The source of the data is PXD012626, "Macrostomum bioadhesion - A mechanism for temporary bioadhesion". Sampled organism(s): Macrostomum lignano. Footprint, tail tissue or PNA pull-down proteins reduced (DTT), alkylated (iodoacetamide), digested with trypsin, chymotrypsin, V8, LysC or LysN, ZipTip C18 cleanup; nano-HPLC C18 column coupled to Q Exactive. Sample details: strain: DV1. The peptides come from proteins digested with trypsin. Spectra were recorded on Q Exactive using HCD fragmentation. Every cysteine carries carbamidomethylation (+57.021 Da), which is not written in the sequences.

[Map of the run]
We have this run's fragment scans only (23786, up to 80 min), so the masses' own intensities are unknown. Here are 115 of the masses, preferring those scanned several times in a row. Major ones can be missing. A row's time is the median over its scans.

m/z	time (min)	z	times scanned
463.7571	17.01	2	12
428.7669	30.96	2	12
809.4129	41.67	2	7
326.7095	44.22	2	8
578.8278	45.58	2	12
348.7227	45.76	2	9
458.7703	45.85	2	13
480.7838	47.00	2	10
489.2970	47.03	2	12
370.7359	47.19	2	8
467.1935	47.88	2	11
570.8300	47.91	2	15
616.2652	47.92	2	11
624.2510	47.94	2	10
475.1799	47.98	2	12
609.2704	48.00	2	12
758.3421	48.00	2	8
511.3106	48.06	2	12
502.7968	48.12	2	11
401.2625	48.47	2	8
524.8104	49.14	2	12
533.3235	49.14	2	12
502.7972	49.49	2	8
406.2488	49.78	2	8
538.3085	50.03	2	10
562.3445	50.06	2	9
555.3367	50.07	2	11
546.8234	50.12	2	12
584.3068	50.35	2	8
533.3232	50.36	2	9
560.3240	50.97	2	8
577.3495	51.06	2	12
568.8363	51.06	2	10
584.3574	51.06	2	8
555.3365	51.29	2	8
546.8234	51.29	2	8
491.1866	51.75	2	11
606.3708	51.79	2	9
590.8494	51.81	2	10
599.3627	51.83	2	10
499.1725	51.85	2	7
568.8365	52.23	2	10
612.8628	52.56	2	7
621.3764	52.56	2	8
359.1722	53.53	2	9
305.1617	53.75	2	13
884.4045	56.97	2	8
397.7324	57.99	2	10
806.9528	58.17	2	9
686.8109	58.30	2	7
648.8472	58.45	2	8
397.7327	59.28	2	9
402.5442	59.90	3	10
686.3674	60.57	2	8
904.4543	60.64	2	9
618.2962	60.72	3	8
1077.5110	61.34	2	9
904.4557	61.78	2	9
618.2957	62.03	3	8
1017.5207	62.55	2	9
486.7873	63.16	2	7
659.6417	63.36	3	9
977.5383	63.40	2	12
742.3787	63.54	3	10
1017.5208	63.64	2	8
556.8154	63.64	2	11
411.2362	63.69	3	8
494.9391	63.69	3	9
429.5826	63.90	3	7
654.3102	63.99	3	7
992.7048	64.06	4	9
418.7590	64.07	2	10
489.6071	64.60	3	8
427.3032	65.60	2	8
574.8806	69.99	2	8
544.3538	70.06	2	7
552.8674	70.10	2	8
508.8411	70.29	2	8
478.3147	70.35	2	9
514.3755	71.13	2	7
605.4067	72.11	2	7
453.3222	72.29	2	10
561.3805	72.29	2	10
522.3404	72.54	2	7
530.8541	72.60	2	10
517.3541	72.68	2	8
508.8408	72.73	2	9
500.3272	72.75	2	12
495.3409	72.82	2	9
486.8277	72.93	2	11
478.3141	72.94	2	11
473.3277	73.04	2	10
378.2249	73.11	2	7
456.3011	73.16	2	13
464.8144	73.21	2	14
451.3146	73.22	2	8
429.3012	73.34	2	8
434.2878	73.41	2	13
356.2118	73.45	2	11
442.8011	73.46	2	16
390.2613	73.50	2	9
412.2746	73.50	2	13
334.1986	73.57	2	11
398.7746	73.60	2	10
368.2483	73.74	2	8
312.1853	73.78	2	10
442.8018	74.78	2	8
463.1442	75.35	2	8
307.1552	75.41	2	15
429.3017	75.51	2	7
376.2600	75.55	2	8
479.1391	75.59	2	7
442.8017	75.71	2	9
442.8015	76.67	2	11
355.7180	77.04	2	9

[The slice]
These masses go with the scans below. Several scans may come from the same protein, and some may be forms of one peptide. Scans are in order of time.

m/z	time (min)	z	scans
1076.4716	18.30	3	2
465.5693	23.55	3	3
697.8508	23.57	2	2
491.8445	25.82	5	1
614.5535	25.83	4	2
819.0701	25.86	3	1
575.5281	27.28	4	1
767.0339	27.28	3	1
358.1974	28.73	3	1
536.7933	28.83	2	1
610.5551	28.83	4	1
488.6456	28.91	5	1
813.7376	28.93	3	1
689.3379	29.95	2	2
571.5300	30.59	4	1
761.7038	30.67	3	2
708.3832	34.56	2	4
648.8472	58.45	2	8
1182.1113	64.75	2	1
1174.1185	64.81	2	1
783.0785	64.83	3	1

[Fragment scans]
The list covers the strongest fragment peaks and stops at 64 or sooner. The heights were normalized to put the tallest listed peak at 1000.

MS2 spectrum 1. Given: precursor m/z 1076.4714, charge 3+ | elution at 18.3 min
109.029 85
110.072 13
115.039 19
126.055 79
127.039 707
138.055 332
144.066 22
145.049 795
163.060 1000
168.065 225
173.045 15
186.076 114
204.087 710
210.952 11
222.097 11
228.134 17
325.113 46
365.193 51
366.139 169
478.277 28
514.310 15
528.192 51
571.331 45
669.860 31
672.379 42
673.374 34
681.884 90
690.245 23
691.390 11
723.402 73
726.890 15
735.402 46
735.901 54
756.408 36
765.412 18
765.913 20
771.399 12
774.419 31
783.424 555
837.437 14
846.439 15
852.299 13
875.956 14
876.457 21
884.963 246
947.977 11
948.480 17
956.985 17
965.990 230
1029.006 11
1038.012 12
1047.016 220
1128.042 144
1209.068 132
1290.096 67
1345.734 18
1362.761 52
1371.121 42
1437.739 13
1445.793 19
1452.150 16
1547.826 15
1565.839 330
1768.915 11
Matched peaks: {"514.310": "y4", "571.331": "y5 +G", "672.379": "y6 +T", "228.134": "b2 +VQ", "365.193": "b3 +H", "478.277": "b4 +L", "691.390": "b6 +NV", "673.374": "b6-H2O", "774.419": "b7-H2O", "138.055": "oxonium HexNAc fragment", "144.066": "oxonium HexNAc fragment", "168.065": "oxonium HexNAc-2H2O", "186.076": "oxonium HexNAc-H2O", "204.087": "oxonium HexNAc", "366.139": "oxonium HexHexNAc", "528.192": "oxonium Hex2HexNAc", "681.884": "Y0++", "783.424": "Y1++", "884.963": "Y2++", "965.990": "Y3++", "1047.016": "Y4++", "1128.042": "Y5++", "1362.761": "Y0", "1565.839": "Y1", "1768.915": "Y2", "110.072": "imm. H"}
Interpretation: VQHLN(+1864.63)VTGPNRK, 0.90

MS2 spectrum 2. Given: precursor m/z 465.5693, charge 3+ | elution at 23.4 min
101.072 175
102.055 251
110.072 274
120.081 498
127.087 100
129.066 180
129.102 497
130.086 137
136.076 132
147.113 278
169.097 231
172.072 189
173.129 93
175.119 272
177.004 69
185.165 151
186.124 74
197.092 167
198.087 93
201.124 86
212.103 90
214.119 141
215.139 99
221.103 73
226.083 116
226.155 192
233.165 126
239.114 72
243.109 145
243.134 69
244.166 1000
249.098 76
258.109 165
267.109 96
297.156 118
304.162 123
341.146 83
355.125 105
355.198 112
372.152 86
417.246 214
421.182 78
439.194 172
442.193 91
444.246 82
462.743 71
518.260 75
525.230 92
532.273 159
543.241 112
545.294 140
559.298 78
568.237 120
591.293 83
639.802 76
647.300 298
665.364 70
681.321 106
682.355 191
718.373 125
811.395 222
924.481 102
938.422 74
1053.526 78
Matched peaks: {"147.113": "y1 +K", "244.166": "y2 +P", "444.246": "y4 +AE", "545.294": "y5 +T", "682.355": "y6 +H", "811.395": "y7 +E", "924.481": "y8 +I", "462.743": "y8++", "1053.526": "y9 +E", "591.293": "y11++ +GA", "214.119": "b2 +VN", "129.102": "y1-H2O", "130.086": "y1-NH3", "226.155": "y2-H2O", "355.198": "y3-H2O", "518.260": "y9-H2O++", "639.802": "y12-NH3++", "197.092": "b2-NH3", "186.124": "a2", "243.109": "int. NGA", "258.109": "int. GAE", "372.152": "int. NGAE", "439.194": "int. EHTA", "102.055": "imm. E", "110.072": "imm. H"}
Interpretation: VNGAEIEHTAEPK, 0.99

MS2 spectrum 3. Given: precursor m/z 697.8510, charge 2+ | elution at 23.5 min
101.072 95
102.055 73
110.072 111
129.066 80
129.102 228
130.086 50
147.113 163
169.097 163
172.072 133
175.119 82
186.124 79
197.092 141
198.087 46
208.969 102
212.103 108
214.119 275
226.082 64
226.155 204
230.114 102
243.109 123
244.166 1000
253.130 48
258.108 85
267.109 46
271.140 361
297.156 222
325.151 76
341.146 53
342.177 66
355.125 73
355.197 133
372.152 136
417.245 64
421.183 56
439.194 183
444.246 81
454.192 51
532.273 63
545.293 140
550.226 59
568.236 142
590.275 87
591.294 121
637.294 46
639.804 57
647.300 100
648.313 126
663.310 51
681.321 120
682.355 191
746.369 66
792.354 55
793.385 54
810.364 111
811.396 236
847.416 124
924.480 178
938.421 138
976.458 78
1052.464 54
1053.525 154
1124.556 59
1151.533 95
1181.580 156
The same neutral mass as scan 2, in a different charge state and at about the same time. The peaks in common include that scan's y2, y4, y5, y6, y7, y8, y9 and y11++.
Matched peaks: {"147.113": "y1 +K", "244.166": "y2 +P", "444.246": "y4 +AE", "545.293": "y5 +T", "682.355": "y6 +H", "811.396": "y7 +E", "924.480": "y8 +I", "1053.525": "y9 +E", "1124.556": "y10 +A", "1181.580": "y11 +G", "591.294": "y11++", "648.313": "y12++ +N", "214.119": "b2 +VN", "271.140": "b3 +G", "342.177": "b4 +A", "1151.533": "b11", "129.102": "y1-H2O", "130.086": "y1-NH3", "226.155": "y2-H2O", "355.197": "y3-H2O", "793.385": "y7-H2O", "639.804": "y12-NH3++", "197.092": "b2-NH3", "253.130": "b3-H2O", "325.151": "b4-NH3", "454.192": "b5-NH3", "186.124": "a2", "101.072": "int. GA-CO", "129.066": "int. GA", "172.072": "int. NG", "243.109": "int. NGA", "258.108": "int. GAE", "267.109": "int. EH", "372.152": "int. NGAE", "439.194": "int. EHTA", "102.055": "imm. E", "110.072": "imm. H"}
Interpretation: VNGAEIEHTAEPK, 0.99

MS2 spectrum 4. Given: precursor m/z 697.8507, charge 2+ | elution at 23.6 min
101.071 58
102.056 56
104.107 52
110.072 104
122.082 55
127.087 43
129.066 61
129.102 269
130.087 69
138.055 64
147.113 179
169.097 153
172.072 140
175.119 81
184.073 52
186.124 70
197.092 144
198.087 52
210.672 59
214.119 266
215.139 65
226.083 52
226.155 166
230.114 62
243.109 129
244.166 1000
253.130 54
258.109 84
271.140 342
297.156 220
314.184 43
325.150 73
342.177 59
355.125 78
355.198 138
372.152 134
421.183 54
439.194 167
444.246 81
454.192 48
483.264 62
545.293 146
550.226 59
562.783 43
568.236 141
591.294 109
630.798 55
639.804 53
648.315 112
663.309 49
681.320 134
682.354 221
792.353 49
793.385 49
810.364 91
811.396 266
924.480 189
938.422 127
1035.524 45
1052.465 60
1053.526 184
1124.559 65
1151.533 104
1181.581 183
Same precursor as scan 3 and at about the same time. Shared peaks include that scan's y6, y7, y8, y9, y10, y11, y11++ and y12++.
Matched peaks: {"147.113": "y1 +K", "244.166": "y2 +P", "444.246": "y4 +AE", "545.293": "y5 +T", "682.354": "y6 +H", "811.396": "y7 +E", "924.480": "y8 +I", "1053.526": "y9 +E", "1124.559": "y10 +A", "562.783": "y10++", "1181.581": "y11 +G", "591.294": "y11++", "648.315": "y12++ +N", "214.119": "b2 +VN", "271.140": "b3 +G", "342.177": "b4 +A", "1151.533": "b11", "129.102": "y1-H2O", "130.087": "y1-NH3", "226.155": "y2-H2O", "355.198": "y3-H2O", "793.385": "y7-H2O", "639.804": "y12-NH3++", "197.092": "b2-NH3", "253.130": "b3-H2O", "325.150": "b4-NH3", "454.192": "b5-NH3", "186.124": "a2", "314.184": "a4", "101.071": "int. GA-CO", "129.066": "int. GA", "172.072": "int. NG", "243.109": "int. NGA", "258.109": "int. GAE", "372.152": "int. NGAE", "439.194": "int. EHTA", "102.056": "imm. E", "110.072": "imm. H"}
Interpretation: VNGAEIEHTAEPK, 0.99

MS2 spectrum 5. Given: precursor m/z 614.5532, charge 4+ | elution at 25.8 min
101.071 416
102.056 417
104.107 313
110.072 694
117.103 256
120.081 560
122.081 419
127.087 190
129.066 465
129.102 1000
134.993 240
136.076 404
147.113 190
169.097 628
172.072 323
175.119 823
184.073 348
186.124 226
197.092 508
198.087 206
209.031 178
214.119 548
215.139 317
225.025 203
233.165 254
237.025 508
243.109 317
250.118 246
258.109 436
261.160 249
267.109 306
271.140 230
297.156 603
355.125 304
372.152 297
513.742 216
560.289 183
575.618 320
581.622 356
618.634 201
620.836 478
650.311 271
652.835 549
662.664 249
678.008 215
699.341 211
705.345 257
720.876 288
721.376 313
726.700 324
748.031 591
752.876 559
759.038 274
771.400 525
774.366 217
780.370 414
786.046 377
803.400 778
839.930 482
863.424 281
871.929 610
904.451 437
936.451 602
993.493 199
Matched peaks: {"175.119": "y1 +R", "652.835": "y10++", "752.876": "y12++ +AE", "803.400": "y13++ +T", "871.929": "y14++ +H", "581.622": "y14+++", "936.451": "y15++ +E", "705.345": "y17+++ +EI", "748.031": "y19+++ +GA", "786.046": "y20+++ +N", "214.119": "b2 +VN", "271.140": "b3 +G", "620.836": "y10-CH4SO++", "720.876": "y12-CH4SO++", "771.400": "y13-CH4SO++", "839.930": "y14-CH4SO++", "863.424": "y14-NH3++", "904.451": "y15-CH4SO++", "197.092": "b2-NH3", "186.124": "a2", "243.109": "int. NGA", "258.109": "int. GAE", "372.152": "int. NGAE", "102.056": "imm. E", "110.072": "imm. H", "721.376": "y12-CH4SO++ iso1"}
Interpretation: VNGAEIEHTAEPKEETEIM(+15.99)RR, 0.99

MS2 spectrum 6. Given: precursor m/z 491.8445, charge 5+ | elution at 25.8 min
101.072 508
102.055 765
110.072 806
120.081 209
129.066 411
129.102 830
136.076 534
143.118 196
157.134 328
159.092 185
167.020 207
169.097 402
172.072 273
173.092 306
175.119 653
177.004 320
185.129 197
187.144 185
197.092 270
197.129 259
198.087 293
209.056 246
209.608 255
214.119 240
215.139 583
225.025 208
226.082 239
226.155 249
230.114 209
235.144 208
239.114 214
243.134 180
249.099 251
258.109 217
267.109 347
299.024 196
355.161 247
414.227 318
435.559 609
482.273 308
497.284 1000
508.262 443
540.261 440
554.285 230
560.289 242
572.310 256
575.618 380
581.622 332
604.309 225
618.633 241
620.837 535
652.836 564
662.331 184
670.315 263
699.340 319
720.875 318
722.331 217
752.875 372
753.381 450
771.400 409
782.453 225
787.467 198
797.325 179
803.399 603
Same neutral mass as scan 5, at another charge and at about the same time. Shared peaks include scan 5's b2, y1, y10++, y12++, y13++ and y14+++.
Matched peaks: {"175.119": "y1 +R", "540.261": "y8++", "604.309": "y9++ +K", "652.836": "y10++ +P", "435.559": "y10+++", "752.875": "y12++ +AE", "803.399": "y13++ +T", "581.622": "y14+++ +H", "662.331": "y16+++ +IE", "214.119": "b2 +VN", "508.262": "y8-CH4SO++", "572.310": "y9-CH4SO++", "620.837": "y10-CH4SO++", "720.875": "y12-CH4SO++", "771.400": "y13-CH4SO++", "197.092": "b2-NH3", "258.109": "int. GAE", "102.055": "imm. E", "110.072": "imm. H", "753.381": "y12++ iso1"}
Interpretation: VNGAEIEHTAEPKEETEIM(+15.99)RR, 0.90

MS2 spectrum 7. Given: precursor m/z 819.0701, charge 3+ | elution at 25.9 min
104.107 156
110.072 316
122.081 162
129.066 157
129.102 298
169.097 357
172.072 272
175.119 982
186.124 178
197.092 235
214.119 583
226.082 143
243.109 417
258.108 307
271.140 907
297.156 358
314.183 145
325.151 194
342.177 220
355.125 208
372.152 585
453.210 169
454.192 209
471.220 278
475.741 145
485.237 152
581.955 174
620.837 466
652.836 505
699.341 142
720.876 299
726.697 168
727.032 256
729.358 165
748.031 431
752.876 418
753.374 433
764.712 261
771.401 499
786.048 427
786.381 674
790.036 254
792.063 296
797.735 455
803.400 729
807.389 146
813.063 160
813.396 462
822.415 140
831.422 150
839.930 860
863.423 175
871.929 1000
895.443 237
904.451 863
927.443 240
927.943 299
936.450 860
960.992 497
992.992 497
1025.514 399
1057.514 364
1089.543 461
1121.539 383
Same neutral mass as scan 6, at another charge and at about the same time. The peaks in common include scan 6's b2, y1, y10++, y12++ and y13++.
Matched peaks: {"175.119": "y1 +R", "475.741": "y7++", "652.836": "y10++ +PKE", "752.876": "y12++ +AE", "803.400": "y13++ +T", "871.929": "y14++ +H", "936.450": "y15++ +E", "992.992": "y16++ +I", "1057.514": "y17++ +E", "1121.539": "y19++ +GA", "748.031": "y19+++", "786.048": "y20+++ +N", "214.119": "b2 +VN", "271.140": "b3 +G", "342.177": "b4 +A", "471.220": "b5 +E", "620.837": "y10-CH4SO++", "720.876": "y12-CH4SO++", "771.401": "y13-CH4SO++", "839.930": "y14-CH4SO++", "863.423": "y14-NH3++", "904.451": "y15-CH4SO++", "927.443": "y15-H2O++", "927.943": "y15-NH3++", "960.992": "y16-CH4SO++", "1025.514": "y17-CH4SO++", "1089.543": "y19-CH4SO++", "197.092": "b2-NH3", "325.151": "b4-NH3", "453.210": "b5-H2O", "454.192": "b5-NH3", "186.124": "a2", "314.183": "a4", "797.735": "precursor-CH4SO+++", "813.063": "precursor-H2O+++", "813.396": "precursor-NH3+++", "129.066": "int. GA", "172.072": "int. NG", "243.109": "int. NGA", "258.108": "int. GAE", "372.152": "int. NGAE", "110.072": "imm. H", "753.374": "y12++ iso1", "786.381": "y20+++ iso1"}
Interpretation: VNGAEIEHTAEPKEETEIM(+15.99)RR, 0.99

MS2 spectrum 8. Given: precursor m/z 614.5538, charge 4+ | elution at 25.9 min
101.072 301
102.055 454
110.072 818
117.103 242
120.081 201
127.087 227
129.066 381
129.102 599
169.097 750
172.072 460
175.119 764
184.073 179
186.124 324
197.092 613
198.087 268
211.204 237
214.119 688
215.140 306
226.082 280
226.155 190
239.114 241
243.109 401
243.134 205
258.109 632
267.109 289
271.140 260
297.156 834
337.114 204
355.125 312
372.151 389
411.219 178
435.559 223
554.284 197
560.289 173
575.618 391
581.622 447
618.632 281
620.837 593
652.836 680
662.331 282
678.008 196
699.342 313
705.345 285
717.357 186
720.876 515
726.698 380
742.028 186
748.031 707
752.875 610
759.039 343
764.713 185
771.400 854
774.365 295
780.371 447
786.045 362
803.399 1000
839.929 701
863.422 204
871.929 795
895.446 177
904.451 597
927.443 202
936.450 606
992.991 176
Same neutral mass as scan 6, at another charge and at about the same time. The peaks in common include scan 6's b2, y1, y10++, y10+++, y12++, y13++, y14+++ and y16+++.
Matched peaks: {"175.119": "y1 +R", "411.219": "y6++", "652.836": "y10++", "435.559": "y10+++", "717.357": "y11++ +E", "752.875": "y12++ +A", "803.399": "y13++ +T", "871.929": "y14++ +H", "581.622": "y14+++", "936.450": "y15++ +E", "992.991": "y16++ +I", "662.331": "y16+++", "705.345": "y17+++ +E", "748.031": "y19+++ +GA", "786.045": "y20+++ +N", "214.119": "b2 +VN", "271.140": "b3 +G", "620.837": "y10-CH4SO++", "720.876": "y12-CH4SO++", "771.400": "y13-CH4SO++", "839.929": "y14-CH4SO++", "863.422": "y14-NH3++", "904.451": "y15-CH4SO++", "927.443": "y15-H2O++", "197.092": "b2-NH3", "186.124": "a2", "101.072": "int. GA-CO", "129.066": "int. GA", "172.072": "int. NG", "215.140": "int. EI-CO", "226.155": "int. PK", "239.114": "int. HT", "243.109": "int. NGA", "243.134": "int. EI", "258.109": "int. GAE", "267.109": "int. EH", "372.151": "int. NGAE", "102.055": "imm. E", "110.072": "imm. H"}
Interpretation: VNGAEIEHTAEPKEETEIM(+15.99)RR, 0.99

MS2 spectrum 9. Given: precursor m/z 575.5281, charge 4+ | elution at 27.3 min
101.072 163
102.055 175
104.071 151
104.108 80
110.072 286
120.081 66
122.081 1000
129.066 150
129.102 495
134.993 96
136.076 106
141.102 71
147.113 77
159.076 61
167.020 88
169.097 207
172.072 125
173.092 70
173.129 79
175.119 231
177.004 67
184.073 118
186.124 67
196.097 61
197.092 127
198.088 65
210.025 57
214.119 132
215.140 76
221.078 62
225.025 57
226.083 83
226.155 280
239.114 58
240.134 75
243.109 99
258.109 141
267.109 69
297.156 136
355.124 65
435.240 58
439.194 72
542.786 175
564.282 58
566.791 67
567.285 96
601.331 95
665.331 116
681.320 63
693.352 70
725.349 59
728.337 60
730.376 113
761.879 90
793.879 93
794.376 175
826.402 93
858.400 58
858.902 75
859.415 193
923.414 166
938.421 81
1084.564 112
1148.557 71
Relative to scan 5, this peptide measures about 156.10 Da lighter. Recurring here: that scan's b2 and y1. Shifted by that mass, divided by the ion's charge: scan 5's y13++ to 725.349 (y12++ here), y14++ to 793.879 (y13++ here), y15++ to 858.400 (y14++ here).
Matched peaks: {"175.119": "y1 +R", "435.240": "y3 +IM(+15.99)", "564.282": "y4 +E", "665.331": "y5 +T", "794.376": "y6 +E", "923.414": "y7 +E", "1148.557": "y9 +PK", "725.349": "y12++ +TAE", "793.879": "y13++ +H", "858.400": "y14++ +E", "214.119": "b2 +VN", "601.331": "y5-CH4SO", "730.376": "y6-CH4SO", "859.415": "y7-CH4SO", "1084.564": "y9-CH4SO", "693.352": "y12-CH4SO++", "761.879": "y13-CH4SO++", "826.402": "y14-CH4SO++", "197.092": "b2-NH3", "186.124": "a2", "243.109": "int. NGA", "258.109": "int. GAE", "439.194": "int. EHTA", "102.055": "imm. E", "110.072": "imm. H", "858.902": "y14++ iso1"}
Interpretation: VNGAEIEHTAEPKEETEIM(+15.99)R, 0.99

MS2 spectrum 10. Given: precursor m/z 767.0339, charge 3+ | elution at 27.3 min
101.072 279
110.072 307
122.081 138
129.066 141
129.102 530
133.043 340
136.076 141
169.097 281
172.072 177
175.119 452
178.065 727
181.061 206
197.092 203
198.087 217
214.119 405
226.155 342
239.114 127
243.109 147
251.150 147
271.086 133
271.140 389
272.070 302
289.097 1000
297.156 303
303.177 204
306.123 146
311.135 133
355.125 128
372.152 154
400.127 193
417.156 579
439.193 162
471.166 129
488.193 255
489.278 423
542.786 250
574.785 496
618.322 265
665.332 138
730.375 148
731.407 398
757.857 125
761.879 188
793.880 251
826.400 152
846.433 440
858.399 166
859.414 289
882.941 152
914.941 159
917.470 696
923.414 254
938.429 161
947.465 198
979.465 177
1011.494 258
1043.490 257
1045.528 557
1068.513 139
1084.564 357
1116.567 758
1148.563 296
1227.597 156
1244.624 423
The same neutral mass as scan 9, at another charge and at about the same time. Shared peaks include that scan's b2, y1, y5, y7, y9, y13++ and y14++.
Matched peaks: {"175.119": "y1 +R", "665.332": "y5", "923.414": "y7 +EE", "1148.563": "y9 +PK", "574.785": "y9++", "793.880": "y13++", "858.399": "y14++ +E", "914.941": "y15++ +I", "979.465": "y16++ +E", "1043.490": "y18++ +GA", "214.119": "b2 +VN", "271.140": "b3 +G", "730.375": "y6-CH4SO", "1084.564": "y9-CH4SO", "542.786": "y9-CH4SO++", "761.879": "y13-CH4SO++", "826.400": "y14-CH4SO++", "882.941": "y15-CH4SO++", "947.465": "y16-CH4SO++", "1011.494": "y18-CH4SO++", "197.092": "b2-NH3", "859.414": "b16-H2O++", "243.109": "int. NGA", "372.152": "int. NGAE", "439.193": "int. EHTA", "110.072": "imm. H"}
Interpretation: VNGAEIEHTAEPKEETEIM(+15.99)R, 0.99

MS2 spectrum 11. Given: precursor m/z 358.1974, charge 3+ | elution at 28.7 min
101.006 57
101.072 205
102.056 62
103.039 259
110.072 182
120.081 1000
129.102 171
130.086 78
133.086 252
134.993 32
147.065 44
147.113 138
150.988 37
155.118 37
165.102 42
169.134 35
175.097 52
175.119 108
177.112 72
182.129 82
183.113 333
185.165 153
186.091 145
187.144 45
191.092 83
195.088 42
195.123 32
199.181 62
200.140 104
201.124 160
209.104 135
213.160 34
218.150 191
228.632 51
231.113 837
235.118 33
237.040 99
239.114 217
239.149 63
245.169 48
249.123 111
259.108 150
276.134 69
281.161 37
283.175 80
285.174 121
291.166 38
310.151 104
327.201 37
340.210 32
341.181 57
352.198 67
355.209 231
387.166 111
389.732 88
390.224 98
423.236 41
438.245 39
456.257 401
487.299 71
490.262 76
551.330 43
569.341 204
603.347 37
Matched peaks: {"147.113": "y1 +K", "218.150": "y2 +A", "355.209": "y3 +H", "456.257": "y4 +T", "228.632": "y4++", "569.341": "y5 +L", "285.174": "y5++", "129.102": "y1-H2O", "130.086": "y1-NH3", "200.140": "y2-H2O", "201.124": "y2-NH3", "438.245": "y4-H2O", "551.330": "y5-H2O", "389.732": "y7-H2O++", "390.224": "y7-NH3++", "259.108": "b2-H2O", "387.166": "b3-H2O", "102.056": "a1", "249.123": "a2", "352.198": "precursor-H2O+++", "185.165": "int. VL-CO", "209.104": "int. HA", "213.160": "int. VL", "239.114": "int. TH", "276.134": "int. FQ", "310.151": "int. THA", "423.236": "int. LTHA", "101.072": "imm. Q", "110.072": "imm. H", "120.081": "imm. F"}
Interpretation: EFQVLTHAK, 0.99

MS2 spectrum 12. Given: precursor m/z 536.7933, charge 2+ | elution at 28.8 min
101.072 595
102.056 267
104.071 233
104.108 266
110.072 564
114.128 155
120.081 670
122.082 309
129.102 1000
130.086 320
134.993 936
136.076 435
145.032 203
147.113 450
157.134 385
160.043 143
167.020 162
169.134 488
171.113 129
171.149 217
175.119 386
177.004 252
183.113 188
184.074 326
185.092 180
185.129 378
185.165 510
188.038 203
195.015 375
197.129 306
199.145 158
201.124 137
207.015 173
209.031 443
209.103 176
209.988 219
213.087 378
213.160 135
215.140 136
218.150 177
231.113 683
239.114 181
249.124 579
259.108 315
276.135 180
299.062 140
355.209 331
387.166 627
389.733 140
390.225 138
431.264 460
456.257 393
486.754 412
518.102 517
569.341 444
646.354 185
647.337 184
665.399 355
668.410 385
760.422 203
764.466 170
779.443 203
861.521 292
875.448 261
Same neutral mass as scan 11, in a different charge state and at about the same time. The peaks in common include that scan's y1, y2, y3, y4 and y5.
Matched peaks: {"147.113": "y1 +K", "218.150": "y2 +A", "355.209": "y3 +H", "456.257": "y4 +T", "569.341": "y5 +L", "668.410": "y6 +V", "129.102": "y1-H2O", "130.086": "y1-NH3", "201.124": "y2-NH3", "779.443": "y7-NH3", "389.733": "y7-H2O++", "390.225": "y7-NH3++", "259.108": "b2-H2O", "387.166": "b3-H2O", "102.056": "a1", "249.124": "a2", "101.072": "imm. Q", "110.072": "imm. H", "120.081": "imm. F"}
Interpretation: EFQVLTHAK, 0.99

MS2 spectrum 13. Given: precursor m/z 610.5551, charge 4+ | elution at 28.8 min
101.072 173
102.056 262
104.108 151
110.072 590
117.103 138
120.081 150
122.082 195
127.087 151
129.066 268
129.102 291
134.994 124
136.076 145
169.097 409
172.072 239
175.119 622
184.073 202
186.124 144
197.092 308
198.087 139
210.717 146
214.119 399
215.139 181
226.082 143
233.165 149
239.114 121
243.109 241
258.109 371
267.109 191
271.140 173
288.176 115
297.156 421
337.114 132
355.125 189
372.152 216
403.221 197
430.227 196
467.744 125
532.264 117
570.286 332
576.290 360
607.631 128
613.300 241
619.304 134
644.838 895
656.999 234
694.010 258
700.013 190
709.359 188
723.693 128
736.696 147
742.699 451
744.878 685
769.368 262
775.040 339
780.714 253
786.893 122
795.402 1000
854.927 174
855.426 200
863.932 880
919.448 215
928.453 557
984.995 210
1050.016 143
Compared with scan 5, this peptide measures about 15.99 Da lighter. Shared peaks include scan 5's b2, b3 and y1. Shifted by that mass, divided by the ion's charge: scan 5's y10++ to 644.838, y12++ to 744.878, y13++ to 795.402, y14++ to 863.932, y14+++ to 576.290.
Matched peaks: {"175.119": "y1 +R", "288.176": "y4++ +IMR", "403.221": "y6++ +TE", "467.744": "y7++ +E", "532.264": "y8++ +E", "644.838": "y10++ +PK", "430.227": "y10+++", "709.359": "y11++ +E", "744.878": "y12++ +A", "795.402": "y13++ +T", "863.932": "y14++ +H", "576.290": "y14+++", "928.453": "y15++ +E", "619.304": "y15+++", "984.995": "y16++ +I", "656.999": "y16+++", "700.013": "y17+++ +E", "723.693": "y18+++ +A", "742.699": "y19+++ +G", "780.714": "y20+++ +N", "214.119": "b2 +VN", "271.140": "b3 +G", "786.893": "y13-NH3++", "854.927": "y14-H2O++", "855.426": "y14-NH3++", "919.448": "y15-H2O++", "197.092": "b2-NH3", "186.124": "a2", "101.072": "int. GA-CO", "129.066": "int. GA", "172.072": "int. NG", "239.114": "int. HT", "243.109": "int. NGA", "258.109": "int. GAE", "267.109": "int. EH", "372.152": "int. NGAE", "102.056": "imm. E", "110.072": "imm. H"}
Interpretation: VNGAEIEHTAEPKEETEIMRR, 0.99

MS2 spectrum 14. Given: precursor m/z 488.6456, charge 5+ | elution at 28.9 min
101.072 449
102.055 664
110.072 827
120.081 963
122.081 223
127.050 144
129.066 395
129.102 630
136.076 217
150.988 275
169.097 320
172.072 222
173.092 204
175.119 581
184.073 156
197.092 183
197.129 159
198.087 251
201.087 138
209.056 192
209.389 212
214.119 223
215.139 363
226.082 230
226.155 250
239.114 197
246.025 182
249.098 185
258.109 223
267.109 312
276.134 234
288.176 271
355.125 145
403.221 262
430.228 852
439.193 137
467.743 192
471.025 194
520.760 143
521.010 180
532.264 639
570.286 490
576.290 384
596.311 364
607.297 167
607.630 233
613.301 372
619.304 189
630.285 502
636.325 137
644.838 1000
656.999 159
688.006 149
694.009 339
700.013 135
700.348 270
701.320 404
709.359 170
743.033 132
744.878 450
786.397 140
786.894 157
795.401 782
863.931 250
The same neutral mass as scan 13, at another charge and at about the same time. Recurring here: scan 13's y11++, y12++, y13++, y14++, y14+++, y15+++, y16+++ and y17+++.
Matched peaks: {"175.119": "y1 +R", "288.176": "y4++ +IMR", "403.221": "y6++ +TE", "467.743": "y7++ +E", "532.264": "y8++ +E", "596.311": "y9++ +K", "644.838": "y10++ +P", "430.228": "y10+++", "709.359": "y11++ +E", "744.878": "y12++ +A", "795.401": "y13++ +T", "863.931": "y14++ +H", "576.290": "y14+++", "619.304": "y15+++ +E", "656.999": "y16+++ +I", "700.013": "y17+++ +E", "214.119": "b2 +VN", "636.325": "y10-NH3++", "700.348": "y11-H2O++", "786.397": "y13-H2O++", "786.894": "y13-NH3++", "197.092": "b2-NH3", "101.072": "int. GA-CO", "129.066": "int. GA", "172.072": "int. NG", "173.092": "int. TA", "201.087": "int. AE", "226.155": "int. PK", "239.114": "int. HT", "249.098": "int. EH-H2O", "258.109": "int. GAE", "267.109": "int. EH", "439.193": "int. EHTA", "102.055": "imm. E", "110.072": "imm. H"}
Interpretation: VNGAEIEHTAEPKEETEIMRR, 0.99

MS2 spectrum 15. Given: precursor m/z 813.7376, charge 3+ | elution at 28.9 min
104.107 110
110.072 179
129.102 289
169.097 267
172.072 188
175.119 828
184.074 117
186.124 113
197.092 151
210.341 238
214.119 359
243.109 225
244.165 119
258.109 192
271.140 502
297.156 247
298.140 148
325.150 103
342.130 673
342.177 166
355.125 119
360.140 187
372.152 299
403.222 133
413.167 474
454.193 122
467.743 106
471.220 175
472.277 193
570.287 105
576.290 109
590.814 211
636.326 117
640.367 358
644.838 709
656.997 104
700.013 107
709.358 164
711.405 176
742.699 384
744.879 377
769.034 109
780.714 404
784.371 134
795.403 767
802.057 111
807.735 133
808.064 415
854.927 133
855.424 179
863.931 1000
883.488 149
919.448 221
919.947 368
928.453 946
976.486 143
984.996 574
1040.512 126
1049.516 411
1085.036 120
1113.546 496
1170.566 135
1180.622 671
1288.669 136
The same neutral mass as scan 13, at another charge and at about the same time. Shared peaks include that scan's y11++, y12++, y13++, y14++, y15++, y16++, y19+++ and y20+++.
Matched peaks: {"175.119": "y1 +R", "403.222": "y6++", "467.743": "y7++ +E", "1288.669": "y10 +PKE", "644.838": "y10++", "709.358": "y11++ +E", "744.879": "y12++ +A", "795.403": "y13++ +T", "863.931": "y14++ +H", "928.453": "y15++ +E", "984.996": "y16++ +I", "1049.516": "y17++ +E", "1085.036": "y18++ +A", "1113.546": "y19++ +G", "742.699": "y19+++", "1170.566": "y20++ +N", "780.714": "y20+++", "214.119": "b2 +VN", "271.140": "b3 +G", "342.177": "b4 +A", "471.220": "b5 +E", "636.326": "y10-NH3++", "854.927": "y14-H2O++", "855.424": "y14-NH3++", "919.448": "y15-H2O++", "919.947": "y15-NH3++", "976.486": "y16-NH3++", "1040.512": "y17-H2O++", "197.092": "b2-NH3", "325.150": "b4-NH3", "454.193": "b5-NH3", "186.124": "a2", "807.735": "precursor-H2O+++", "808.064": "precursor-NH3+++", "172.072": "int. NG", "243.109": "int. NGA", "258.109": "int. GAE", "298.140": "int. AEP", "342.130": "int. EET-H2O", "360.140": "int. EET", "372.152": "int. NGAE", "110.072": "imm. H"}
Interpretation: VNGAEIEHTAEPKEETEIMRR, 0.99

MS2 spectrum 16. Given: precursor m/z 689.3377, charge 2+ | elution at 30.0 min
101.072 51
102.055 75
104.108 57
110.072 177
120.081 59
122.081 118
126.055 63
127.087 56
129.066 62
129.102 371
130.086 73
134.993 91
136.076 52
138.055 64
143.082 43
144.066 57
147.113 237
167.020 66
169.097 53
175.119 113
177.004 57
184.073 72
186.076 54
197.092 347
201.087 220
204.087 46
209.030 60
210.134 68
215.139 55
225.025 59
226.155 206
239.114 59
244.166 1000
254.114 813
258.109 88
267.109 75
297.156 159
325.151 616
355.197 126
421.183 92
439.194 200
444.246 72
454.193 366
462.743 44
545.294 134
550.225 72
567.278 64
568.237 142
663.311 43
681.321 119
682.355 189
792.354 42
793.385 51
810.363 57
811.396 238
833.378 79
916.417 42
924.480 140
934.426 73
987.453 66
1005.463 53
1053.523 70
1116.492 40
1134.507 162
Compared with scan 2, this peptide measures about 17.03 Da lighter. Recurring here: scan 2's y2, y4, y5, y6, y7, y8, y8++ and y9. Moved by the same mass: that scan's b2 to 197.092.
Matched peaks: {"147.113": "y1 +K", "244.166": "y2 +P", "444.246": "y4 +AE", "545.294": "y5 +T", "682.355": "y6 +H", "811.396": "y7 +E", "924.480": "y8 +I", "462.743": "y8++", "1053.523": "y9 +E", "197.092": "b2 +VN(-17.03)", "254.114": "b3 +G", "325.151": "b4 +A", "454.193": "b5 +E", "567.278": "b6 +I", "833.378": "b8 +EH", "934.426": "b9 +T", "1005.463": "b10 +A", "1134.507": "b11 +E", "129.102": "y1-H2O", "130.086": "y1-NH3", "226.155": "y2-H2O", "355.197": "y3-H2O", "793.385": "y7-H2O", "916.417": "b9-H2O", "987.453": "b10-H2O", "1116.492": "b11-H2O", "169.097": "a2", "297.156": "a4", "101.072": "int. GA-CO", "129.066": "int. GA", "201.087": "int. AE", "239.114": "int. HT", "258.109": "int. GAE", "267.109": "int. EH", "439.194": "int. EHTA", "102.055": "imm. E", "110.072": "imm. H"}
Interpretation: VN(-17.03)GAEIEHTAEPK, 0.75 / something unlisted, 0.25

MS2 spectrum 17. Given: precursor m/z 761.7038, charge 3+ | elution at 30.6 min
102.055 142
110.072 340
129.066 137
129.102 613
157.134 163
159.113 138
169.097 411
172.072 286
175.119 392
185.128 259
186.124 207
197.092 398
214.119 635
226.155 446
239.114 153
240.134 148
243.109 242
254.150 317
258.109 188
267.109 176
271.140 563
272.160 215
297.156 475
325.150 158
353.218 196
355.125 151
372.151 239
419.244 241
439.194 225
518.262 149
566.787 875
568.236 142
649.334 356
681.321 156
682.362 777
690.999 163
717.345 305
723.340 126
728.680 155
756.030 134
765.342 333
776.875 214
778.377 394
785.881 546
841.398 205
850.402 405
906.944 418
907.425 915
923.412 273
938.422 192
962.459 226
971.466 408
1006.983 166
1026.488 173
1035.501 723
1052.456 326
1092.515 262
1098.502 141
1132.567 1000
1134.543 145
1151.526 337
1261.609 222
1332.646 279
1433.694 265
Relative to scan 10, this peptide measures about 15.99 Da lighter. Recurring here: scan 10's b2, b3 and y1. Moved by the same mass, divided by the ion's charge: scan 10's y5 to 649.334, y7 to 907.425, y9 to 1132.567, y9++ to 566.787, y13++ to 785.881.
Matched peaks: {"175.119": "y1 +R", "419.244": "y3 +IM", "649.334": "y5 +TE", "778.377": "y6 +E", "907.425": "y7 +E", "518.262": "y8++ +K", "1132.567": "y9 +P", "566.787": "y9++", "1261.609": "y10 +E", "1332.646": "y11 +A", "1433.694": "y12 +T", "717.345": "y12++", "785.881": "y13++ +H", "906.944": "y15++ +IE", "971.466": "y16++ +E", "1006.983": "y17++ +A", "1092.515": "y19++ +NG", "728.680": "y19+++", "214.119": "b2 +VN", "271.140": "b3 +G", "850.402": "b8", "1151.526": "b11 +TAE", "776.875": "y13-H2O++", "841.398": "y14-H2O++", "962.459": "y16-H2O++", "1026.488": "y18-H2O++", "197.092": "b2-NH3", "325.150": "b4-NH3", "186.124": "a2", "756.030": "precursor-NH3+++", "129.066": "int. GA", "172.072": "int. NG", "226.155": "int. PK", "239.114": "int. HT", "243.109": "int. NGA", "258.109": "int. GAE", "267.109": "int. EH", "372.151": "int. NGAE", "439.194": "int. EHTA", "102.055": "imm. E", "110.072": "imm. H"}
Interpretation: VNGAEIEHTAEPKEETEIMR, 0.99

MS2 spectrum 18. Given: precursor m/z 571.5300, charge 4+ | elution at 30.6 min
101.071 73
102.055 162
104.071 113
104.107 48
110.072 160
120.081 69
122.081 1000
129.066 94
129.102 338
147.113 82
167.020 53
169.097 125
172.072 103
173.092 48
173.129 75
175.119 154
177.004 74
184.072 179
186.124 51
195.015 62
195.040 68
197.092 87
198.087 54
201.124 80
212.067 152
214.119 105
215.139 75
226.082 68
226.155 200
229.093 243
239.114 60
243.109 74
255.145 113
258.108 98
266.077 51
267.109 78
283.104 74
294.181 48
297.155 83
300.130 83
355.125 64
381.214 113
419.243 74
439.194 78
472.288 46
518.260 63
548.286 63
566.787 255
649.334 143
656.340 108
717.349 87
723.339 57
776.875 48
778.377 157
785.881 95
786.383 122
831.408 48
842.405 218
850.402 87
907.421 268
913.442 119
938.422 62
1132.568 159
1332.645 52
Same neutral mass as scan 17, at another charge and at about the same time. The peaks in common include scan 17's y6, y7, y8++, y9, y9++, y11, y12++ and y13++.
Matched peaks: {"175.119": "y1 +R", "419.243": "y3 +IM", "548.286": "y4 +E", "649.334": "y5 +T", "778.377": "y6 +E", "907.421": "y7 +E", "518.260": "y8++ +K", "1132.568": "y9 +P", "566.787": "y9++", "1332.645": "y11 +AE", "717.349": "y12++ +T", "785.881": "y13++ +H", "214.119": "b2 +VN", "850.402": "b8", "776.875": "y13-H2O++", "197.092": "b2-NH3", "186.124": "a2", "243.109": "int. NGA", "258.108": "int. GAE", "439.194": "int. EHTA", "102.055": "imm. E", "110.072": "imm. H", "786.383": "y13++ iso1"}
Interpretation: VNGAEIEHTAEPKEETEIMR, 0.99

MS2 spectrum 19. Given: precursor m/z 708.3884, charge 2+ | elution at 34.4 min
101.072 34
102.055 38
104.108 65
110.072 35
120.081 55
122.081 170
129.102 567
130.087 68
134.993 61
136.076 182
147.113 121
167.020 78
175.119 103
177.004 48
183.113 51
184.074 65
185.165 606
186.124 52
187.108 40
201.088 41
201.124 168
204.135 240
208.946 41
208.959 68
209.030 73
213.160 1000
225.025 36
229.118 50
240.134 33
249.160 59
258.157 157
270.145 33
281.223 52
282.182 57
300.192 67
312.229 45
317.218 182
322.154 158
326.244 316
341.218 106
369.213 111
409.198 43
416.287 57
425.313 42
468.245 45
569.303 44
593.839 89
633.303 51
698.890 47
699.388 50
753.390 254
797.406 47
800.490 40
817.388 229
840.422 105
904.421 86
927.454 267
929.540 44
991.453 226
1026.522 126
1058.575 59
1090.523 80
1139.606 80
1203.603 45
Matched peaks: {"175.119": "y1 +R", "322.154": "y2 +M(+15.99)", "633.303": "y5 +PVD", "817.388": "y7 +PS", "409.198": "y7++", "904.421": "y8 +S", "991.453": "y9 +S", "1090.523": "y10 +V", "1203.603": "y11 +I", "213.160": "b2 +IV", "326.244": "b3 +I", "425.313": "b4 +V", "258.157": "y2-CH4SO", "569.303": "y5-CH4SO", "753.390": "y7-CH4SO", "840.422": "y8-CH4SO", "927.454": "y9-CH4SO", "1026.522": "y10-CH4SO", "1139.606": "y11-CH4SO", "185.165": "a2", "282.182": "int. IVS-H2O", "300.192": "int. IVS", "312.229": "int. VIV"}
Interpretation: IVIVSSPSPVDM(+15.99)R, 0.90

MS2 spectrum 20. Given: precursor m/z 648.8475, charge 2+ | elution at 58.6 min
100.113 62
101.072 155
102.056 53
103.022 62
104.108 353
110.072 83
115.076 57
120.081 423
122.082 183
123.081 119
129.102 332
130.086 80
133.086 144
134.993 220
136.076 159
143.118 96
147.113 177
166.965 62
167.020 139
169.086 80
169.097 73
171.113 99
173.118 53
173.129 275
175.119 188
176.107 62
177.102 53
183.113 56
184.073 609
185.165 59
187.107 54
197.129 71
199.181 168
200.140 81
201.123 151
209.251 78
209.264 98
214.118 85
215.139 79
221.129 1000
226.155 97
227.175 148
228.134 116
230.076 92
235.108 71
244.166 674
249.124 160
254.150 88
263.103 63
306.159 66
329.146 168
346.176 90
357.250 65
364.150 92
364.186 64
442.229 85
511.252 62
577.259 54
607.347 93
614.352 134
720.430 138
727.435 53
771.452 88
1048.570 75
Matched peaks: {"147.113": "y1 +K", "244.166": "y2 +P", "357.250": "y3 +I", "607.347": "y5 +YS", "720.430": "y6 +I", "1048.570": "y9 +DNV", "249.124": "b2 +TF", "364.150": "b3 +D", "577.259": "b5 +NV", "129.102": "y1-H2O", "130.086": "y1-NH3", "226.155": "y2-H2O", "221.129": "a2", "329.146": "int. DNV", "346.176": "int. IYS-H2O", "364.186": "int. IYS", "442.229": "int. DNVI", "120.081": "imm. F", "136.076": "imm. Y"}
Interpretation: TFDNVIYSIPK, 0.99

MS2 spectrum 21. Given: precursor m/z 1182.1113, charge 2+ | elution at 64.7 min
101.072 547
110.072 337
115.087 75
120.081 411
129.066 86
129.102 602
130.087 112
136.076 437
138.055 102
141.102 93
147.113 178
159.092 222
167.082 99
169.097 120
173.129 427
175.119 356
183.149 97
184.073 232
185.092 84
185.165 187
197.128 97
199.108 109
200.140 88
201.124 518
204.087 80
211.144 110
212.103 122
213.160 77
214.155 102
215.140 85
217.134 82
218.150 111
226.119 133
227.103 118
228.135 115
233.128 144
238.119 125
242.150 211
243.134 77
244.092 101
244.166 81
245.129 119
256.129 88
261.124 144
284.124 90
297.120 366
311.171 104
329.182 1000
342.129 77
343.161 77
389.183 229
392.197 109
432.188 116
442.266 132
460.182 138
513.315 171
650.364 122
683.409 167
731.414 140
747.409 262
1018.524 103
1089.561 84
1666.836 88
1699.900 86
Matched peaks: {"147.113": "y1 +K", "218.150": "y2 +A", "747.409": "y7", "1018.524": "y10 +GVD", "1089.561": "y11 +A", "1666.836": "y15", "201.124": "b2 +SI", "329.182": "b3 +Q", "442.266": "b4 +L", "129.102": "y1-H2O", "130.087": "y1-NH3", "200.140": "y2-H2O", "683.409": "y7-CH4SO", "311.171": "b3-H2O", "173.129": "a2", "228.135": "int. AGV", "238.119": "int. PSA-H2O", "256.129": "int. PSA", "343.161": "int. AGVD", "392.197": "int. PFF", "101.072": "imm. Q", "120.081": "imm. F", "159.092": "imm. W"}
Interpretation: SIQLPSAPFFWAGVDPLM(+15.99)TAAK, 0.90

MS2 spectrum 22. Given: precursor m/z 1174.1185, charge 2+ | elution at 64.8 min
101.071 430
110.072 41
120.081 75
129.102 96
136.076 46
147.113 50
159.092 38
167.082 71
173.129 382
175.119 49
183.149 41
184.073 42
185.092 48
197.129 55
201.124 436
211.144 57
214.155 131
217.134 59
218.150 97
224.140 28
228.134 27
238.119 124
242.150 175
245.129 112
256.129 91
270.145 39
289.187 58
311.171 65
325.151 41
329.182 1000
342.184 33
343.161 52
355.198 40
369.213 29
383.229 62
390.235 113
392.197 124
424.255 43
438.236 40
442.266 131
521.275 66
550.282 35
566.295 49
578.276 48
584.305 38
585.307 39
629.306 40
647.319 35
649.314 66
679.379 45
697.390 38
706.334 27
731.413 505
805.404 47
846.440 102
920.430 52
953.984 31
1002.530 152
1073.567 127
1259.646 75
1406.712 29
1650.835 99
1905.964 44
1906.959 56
Compared with scan 21, this peptide measures about 15.99 Da lighter. The peaks in common include that scan's b2, b3, b4, y1 and y2. Shifted by that mass: scan 21's y7 to 731.413, y10 to 1002.530, y11 to 1073.567, y15 to 1650.835.
Matched peaks: {"147.113": "y1 +K", "218.150": "y2 +A", "289.187": "y3 +A", "390.235": "y4 +T", "521.275": "y5 +M", "731.413": "y7 +PL", "846.440": "y8 +D", "1002.530": "y10 +GV", "1073.567": "y11 +A", "1259.646": "y12 +W", "1406.712": "y13 +F", "1650.835": "y15 +PF", "1905.964": "y18 +PSA", "201.124": "b2 +SI", "329.182": "b3 +Q", "442.266": "b4 +L", "697.390": "b7 +PSA", "129.102": "y1-H2O", "311.171": "b3-H2O", "424.255": "b4-H2O", "679.379": "b7-H2O", "173.129": "a2", "167.082": "int. PS-H2O", "183.149": "int. LP-CO", "185.092": "int. PS", "211.144": "int. LP", "214.155": "int. IQ-CO", "217.134": "int. PF-CO", "228.134": "int. AGV", "238.119": "int. PSA-H2O", "242.150": "int. IQ", "245.129": "int. PF", "256.129": "int. PSA", "342.184": "int. PLM", "343.161": "int. AGVD", "369.213": "int. LPSA", "392.197": "int. PFF", "578.276": "int. PFFW", "585.307": "int. PLMTAA", "647.319": "int. PSAPFF", "649.314": "int. PFFWA", "706.334": "int. PFFWAG", "101.071": "imm. Q", "120.081": "imm. F", "159.092": "imm. W", "1906.959": "y18 iso1"}
Interpretation: SIQLPSAPFFWAGVDPLMTAAK, 0.99

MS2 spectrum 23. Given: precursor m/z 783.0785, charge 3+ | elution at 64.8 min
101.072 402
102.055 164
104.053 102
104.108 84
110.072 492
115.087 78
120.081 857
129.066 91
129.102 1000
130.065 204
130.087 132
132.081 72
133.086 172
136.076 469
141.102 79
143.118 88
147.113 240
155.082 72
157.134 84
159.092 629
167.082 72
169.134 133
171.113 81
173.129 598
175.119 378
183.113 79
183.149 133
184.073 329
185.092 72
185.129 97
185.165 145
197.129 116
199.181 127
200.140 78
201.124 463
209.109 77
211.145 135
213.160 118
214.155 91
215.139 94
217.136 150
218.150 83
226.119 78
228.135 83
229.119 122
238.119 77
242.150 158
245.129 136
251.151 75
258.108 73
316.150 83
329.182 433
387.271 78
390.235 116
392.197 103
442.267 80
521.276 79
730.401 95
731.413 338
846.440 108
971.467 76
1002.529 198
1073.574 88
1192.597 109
Same neutral mass as scan 22, at another charge and at about the same time. Recurring here: that scan's y1, y2, y4, y5, y7, y8, y10 and y11.
Matched peaks: {"147.113": "y1 +K", "218.150": "y2 +A", "390.235": "y4 +TA", "521.276": "y5 +M", "731.413": "y7 +PL", "846.440": "y8 +D", "1002.529": "y10 +GV", "1073.574": "y11 +A", "201.124": "b2 +SI", "329.182": "b3 +Q", "442.267": "b4 +L", "129.102": "y1-H2O", "130.087": "y1-NH3", "200.140": "y2-H2O", "183.113": "b2-H2O", "173.129": "a2", "228.135": "int. AGV", "392.197": "int. PFF", "101.072": "imm. Q", "104.053": "imm. M", "120.081": "imm. F", "159.092": "imm. W"}
Interpretation: SIQLPSAPFFWAGVDPLMTAAK, 0.99

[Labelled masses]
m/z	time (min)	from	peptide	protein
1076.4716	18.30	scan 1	VQHLN(+1864.63)VTGPNRK	VWFD domain-containing protein (A0A1I8JE62)
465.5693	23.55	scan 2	VNGAEIEHTAEPK	VWFD domain-containing protein (A0A1I8JE62)
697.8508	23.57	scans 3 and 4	VNGAEIEHTAEPK	VWFD domain-containing protein (A0A1I8JE62)
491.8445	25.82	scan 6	VNGAEIEHTAEPKEETEIM(+15.99)RR	VWFD domain-containing protein (A0A1I8JE62)
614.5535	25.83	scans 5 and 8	VNGAEIEHTAEPKEETEIM(+15.99)RR	VWFD domain-containing protein (A0A1I8JE62)
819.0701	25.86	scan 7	VNGAEIEHTAEPKEETEIM(+15.99)RR	VWFD domain-containing protein (A0A1I8JE62)
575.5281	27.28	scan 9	VNGAEIEHTAEPKEETEIM(+15.99)R	VWFD domain-containing protein (A0A1I8JE62)
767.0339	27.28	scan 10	VNGAEIEHTAEPKEETEIM(+15.99)R	VWFD domain-containing protein (A0A1I8JE62)
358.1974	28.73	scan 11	EFQVLTHAK	VWFD domain-containing protein (A0A1I8JE62)
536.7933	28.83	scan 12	EFQVLTHAK	VWFD domain-containing protein (A0A1I8JE62)
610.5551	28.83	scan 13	VNGAEIEHTAEPKEETEIMRR	VWFD domain-containing protein (A0A1I8JE62)
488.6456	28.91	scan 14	VNGAEIEHTAEPKEETEIMRR	VWFD domain-containing protein (A0A1I8JE62)
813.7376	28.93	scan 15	VNGAEIEHTAEPKEETEIMRR	VWFD domain-containing protein (A0A1I8JE62)
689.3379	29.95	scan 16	VN(-17.03)GAEIEHTAEPK (uncertain)	VWFD domain-containing protein (A0A1I8JE62), if the peptide is right
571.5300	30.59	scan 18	VNGAEIEHTAEPKEETEIMR	VWFD domain-containing protein (A0A1I8JE62)
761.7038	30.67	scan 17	VNGAEIEHTAEPKEETEIMR	VWFD domain-containing protein (A0A1I8JE62)
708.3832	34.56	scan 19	IVIVSSPSPVDM(+15.99)R	VWFD domain-containing protein (A0A1I8JE62)
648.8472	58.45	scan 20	TFDNVIYSIPK	VWFD domain-containing protein (A0A1I8JE62)
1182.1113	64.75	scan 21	SIQLPSAPFFWAGVDPLM(+15.99)TAAK	VWFD domain-containing protein (A0A1I8JE62)
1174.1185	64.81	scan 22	SIQLPSAPFFWAGVDPLMTAAK	VWFD domain-containing protein (A0A1I8JE62)
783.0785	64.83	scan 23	SIQLPSAPFFWAGVDPLMTAAK	VWFD domain-containing protein (A0A1I8JE62)

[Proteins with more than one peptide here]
- Scans 1, 2, 3, 4, 5, 6, 7, 8, 9, 10, 11, 12, 13, 14, 15, 17, 18, 19, 20, 21, 22 and 23: 8 peptides of VWFD domain-containing protein (A0A1I8JE62). These scans cover residues 1373-1397, 1402-1423, 1442-1452, 1476-1484 and 1521-1541 of its 2081 residues. Scan 16 may belong here too.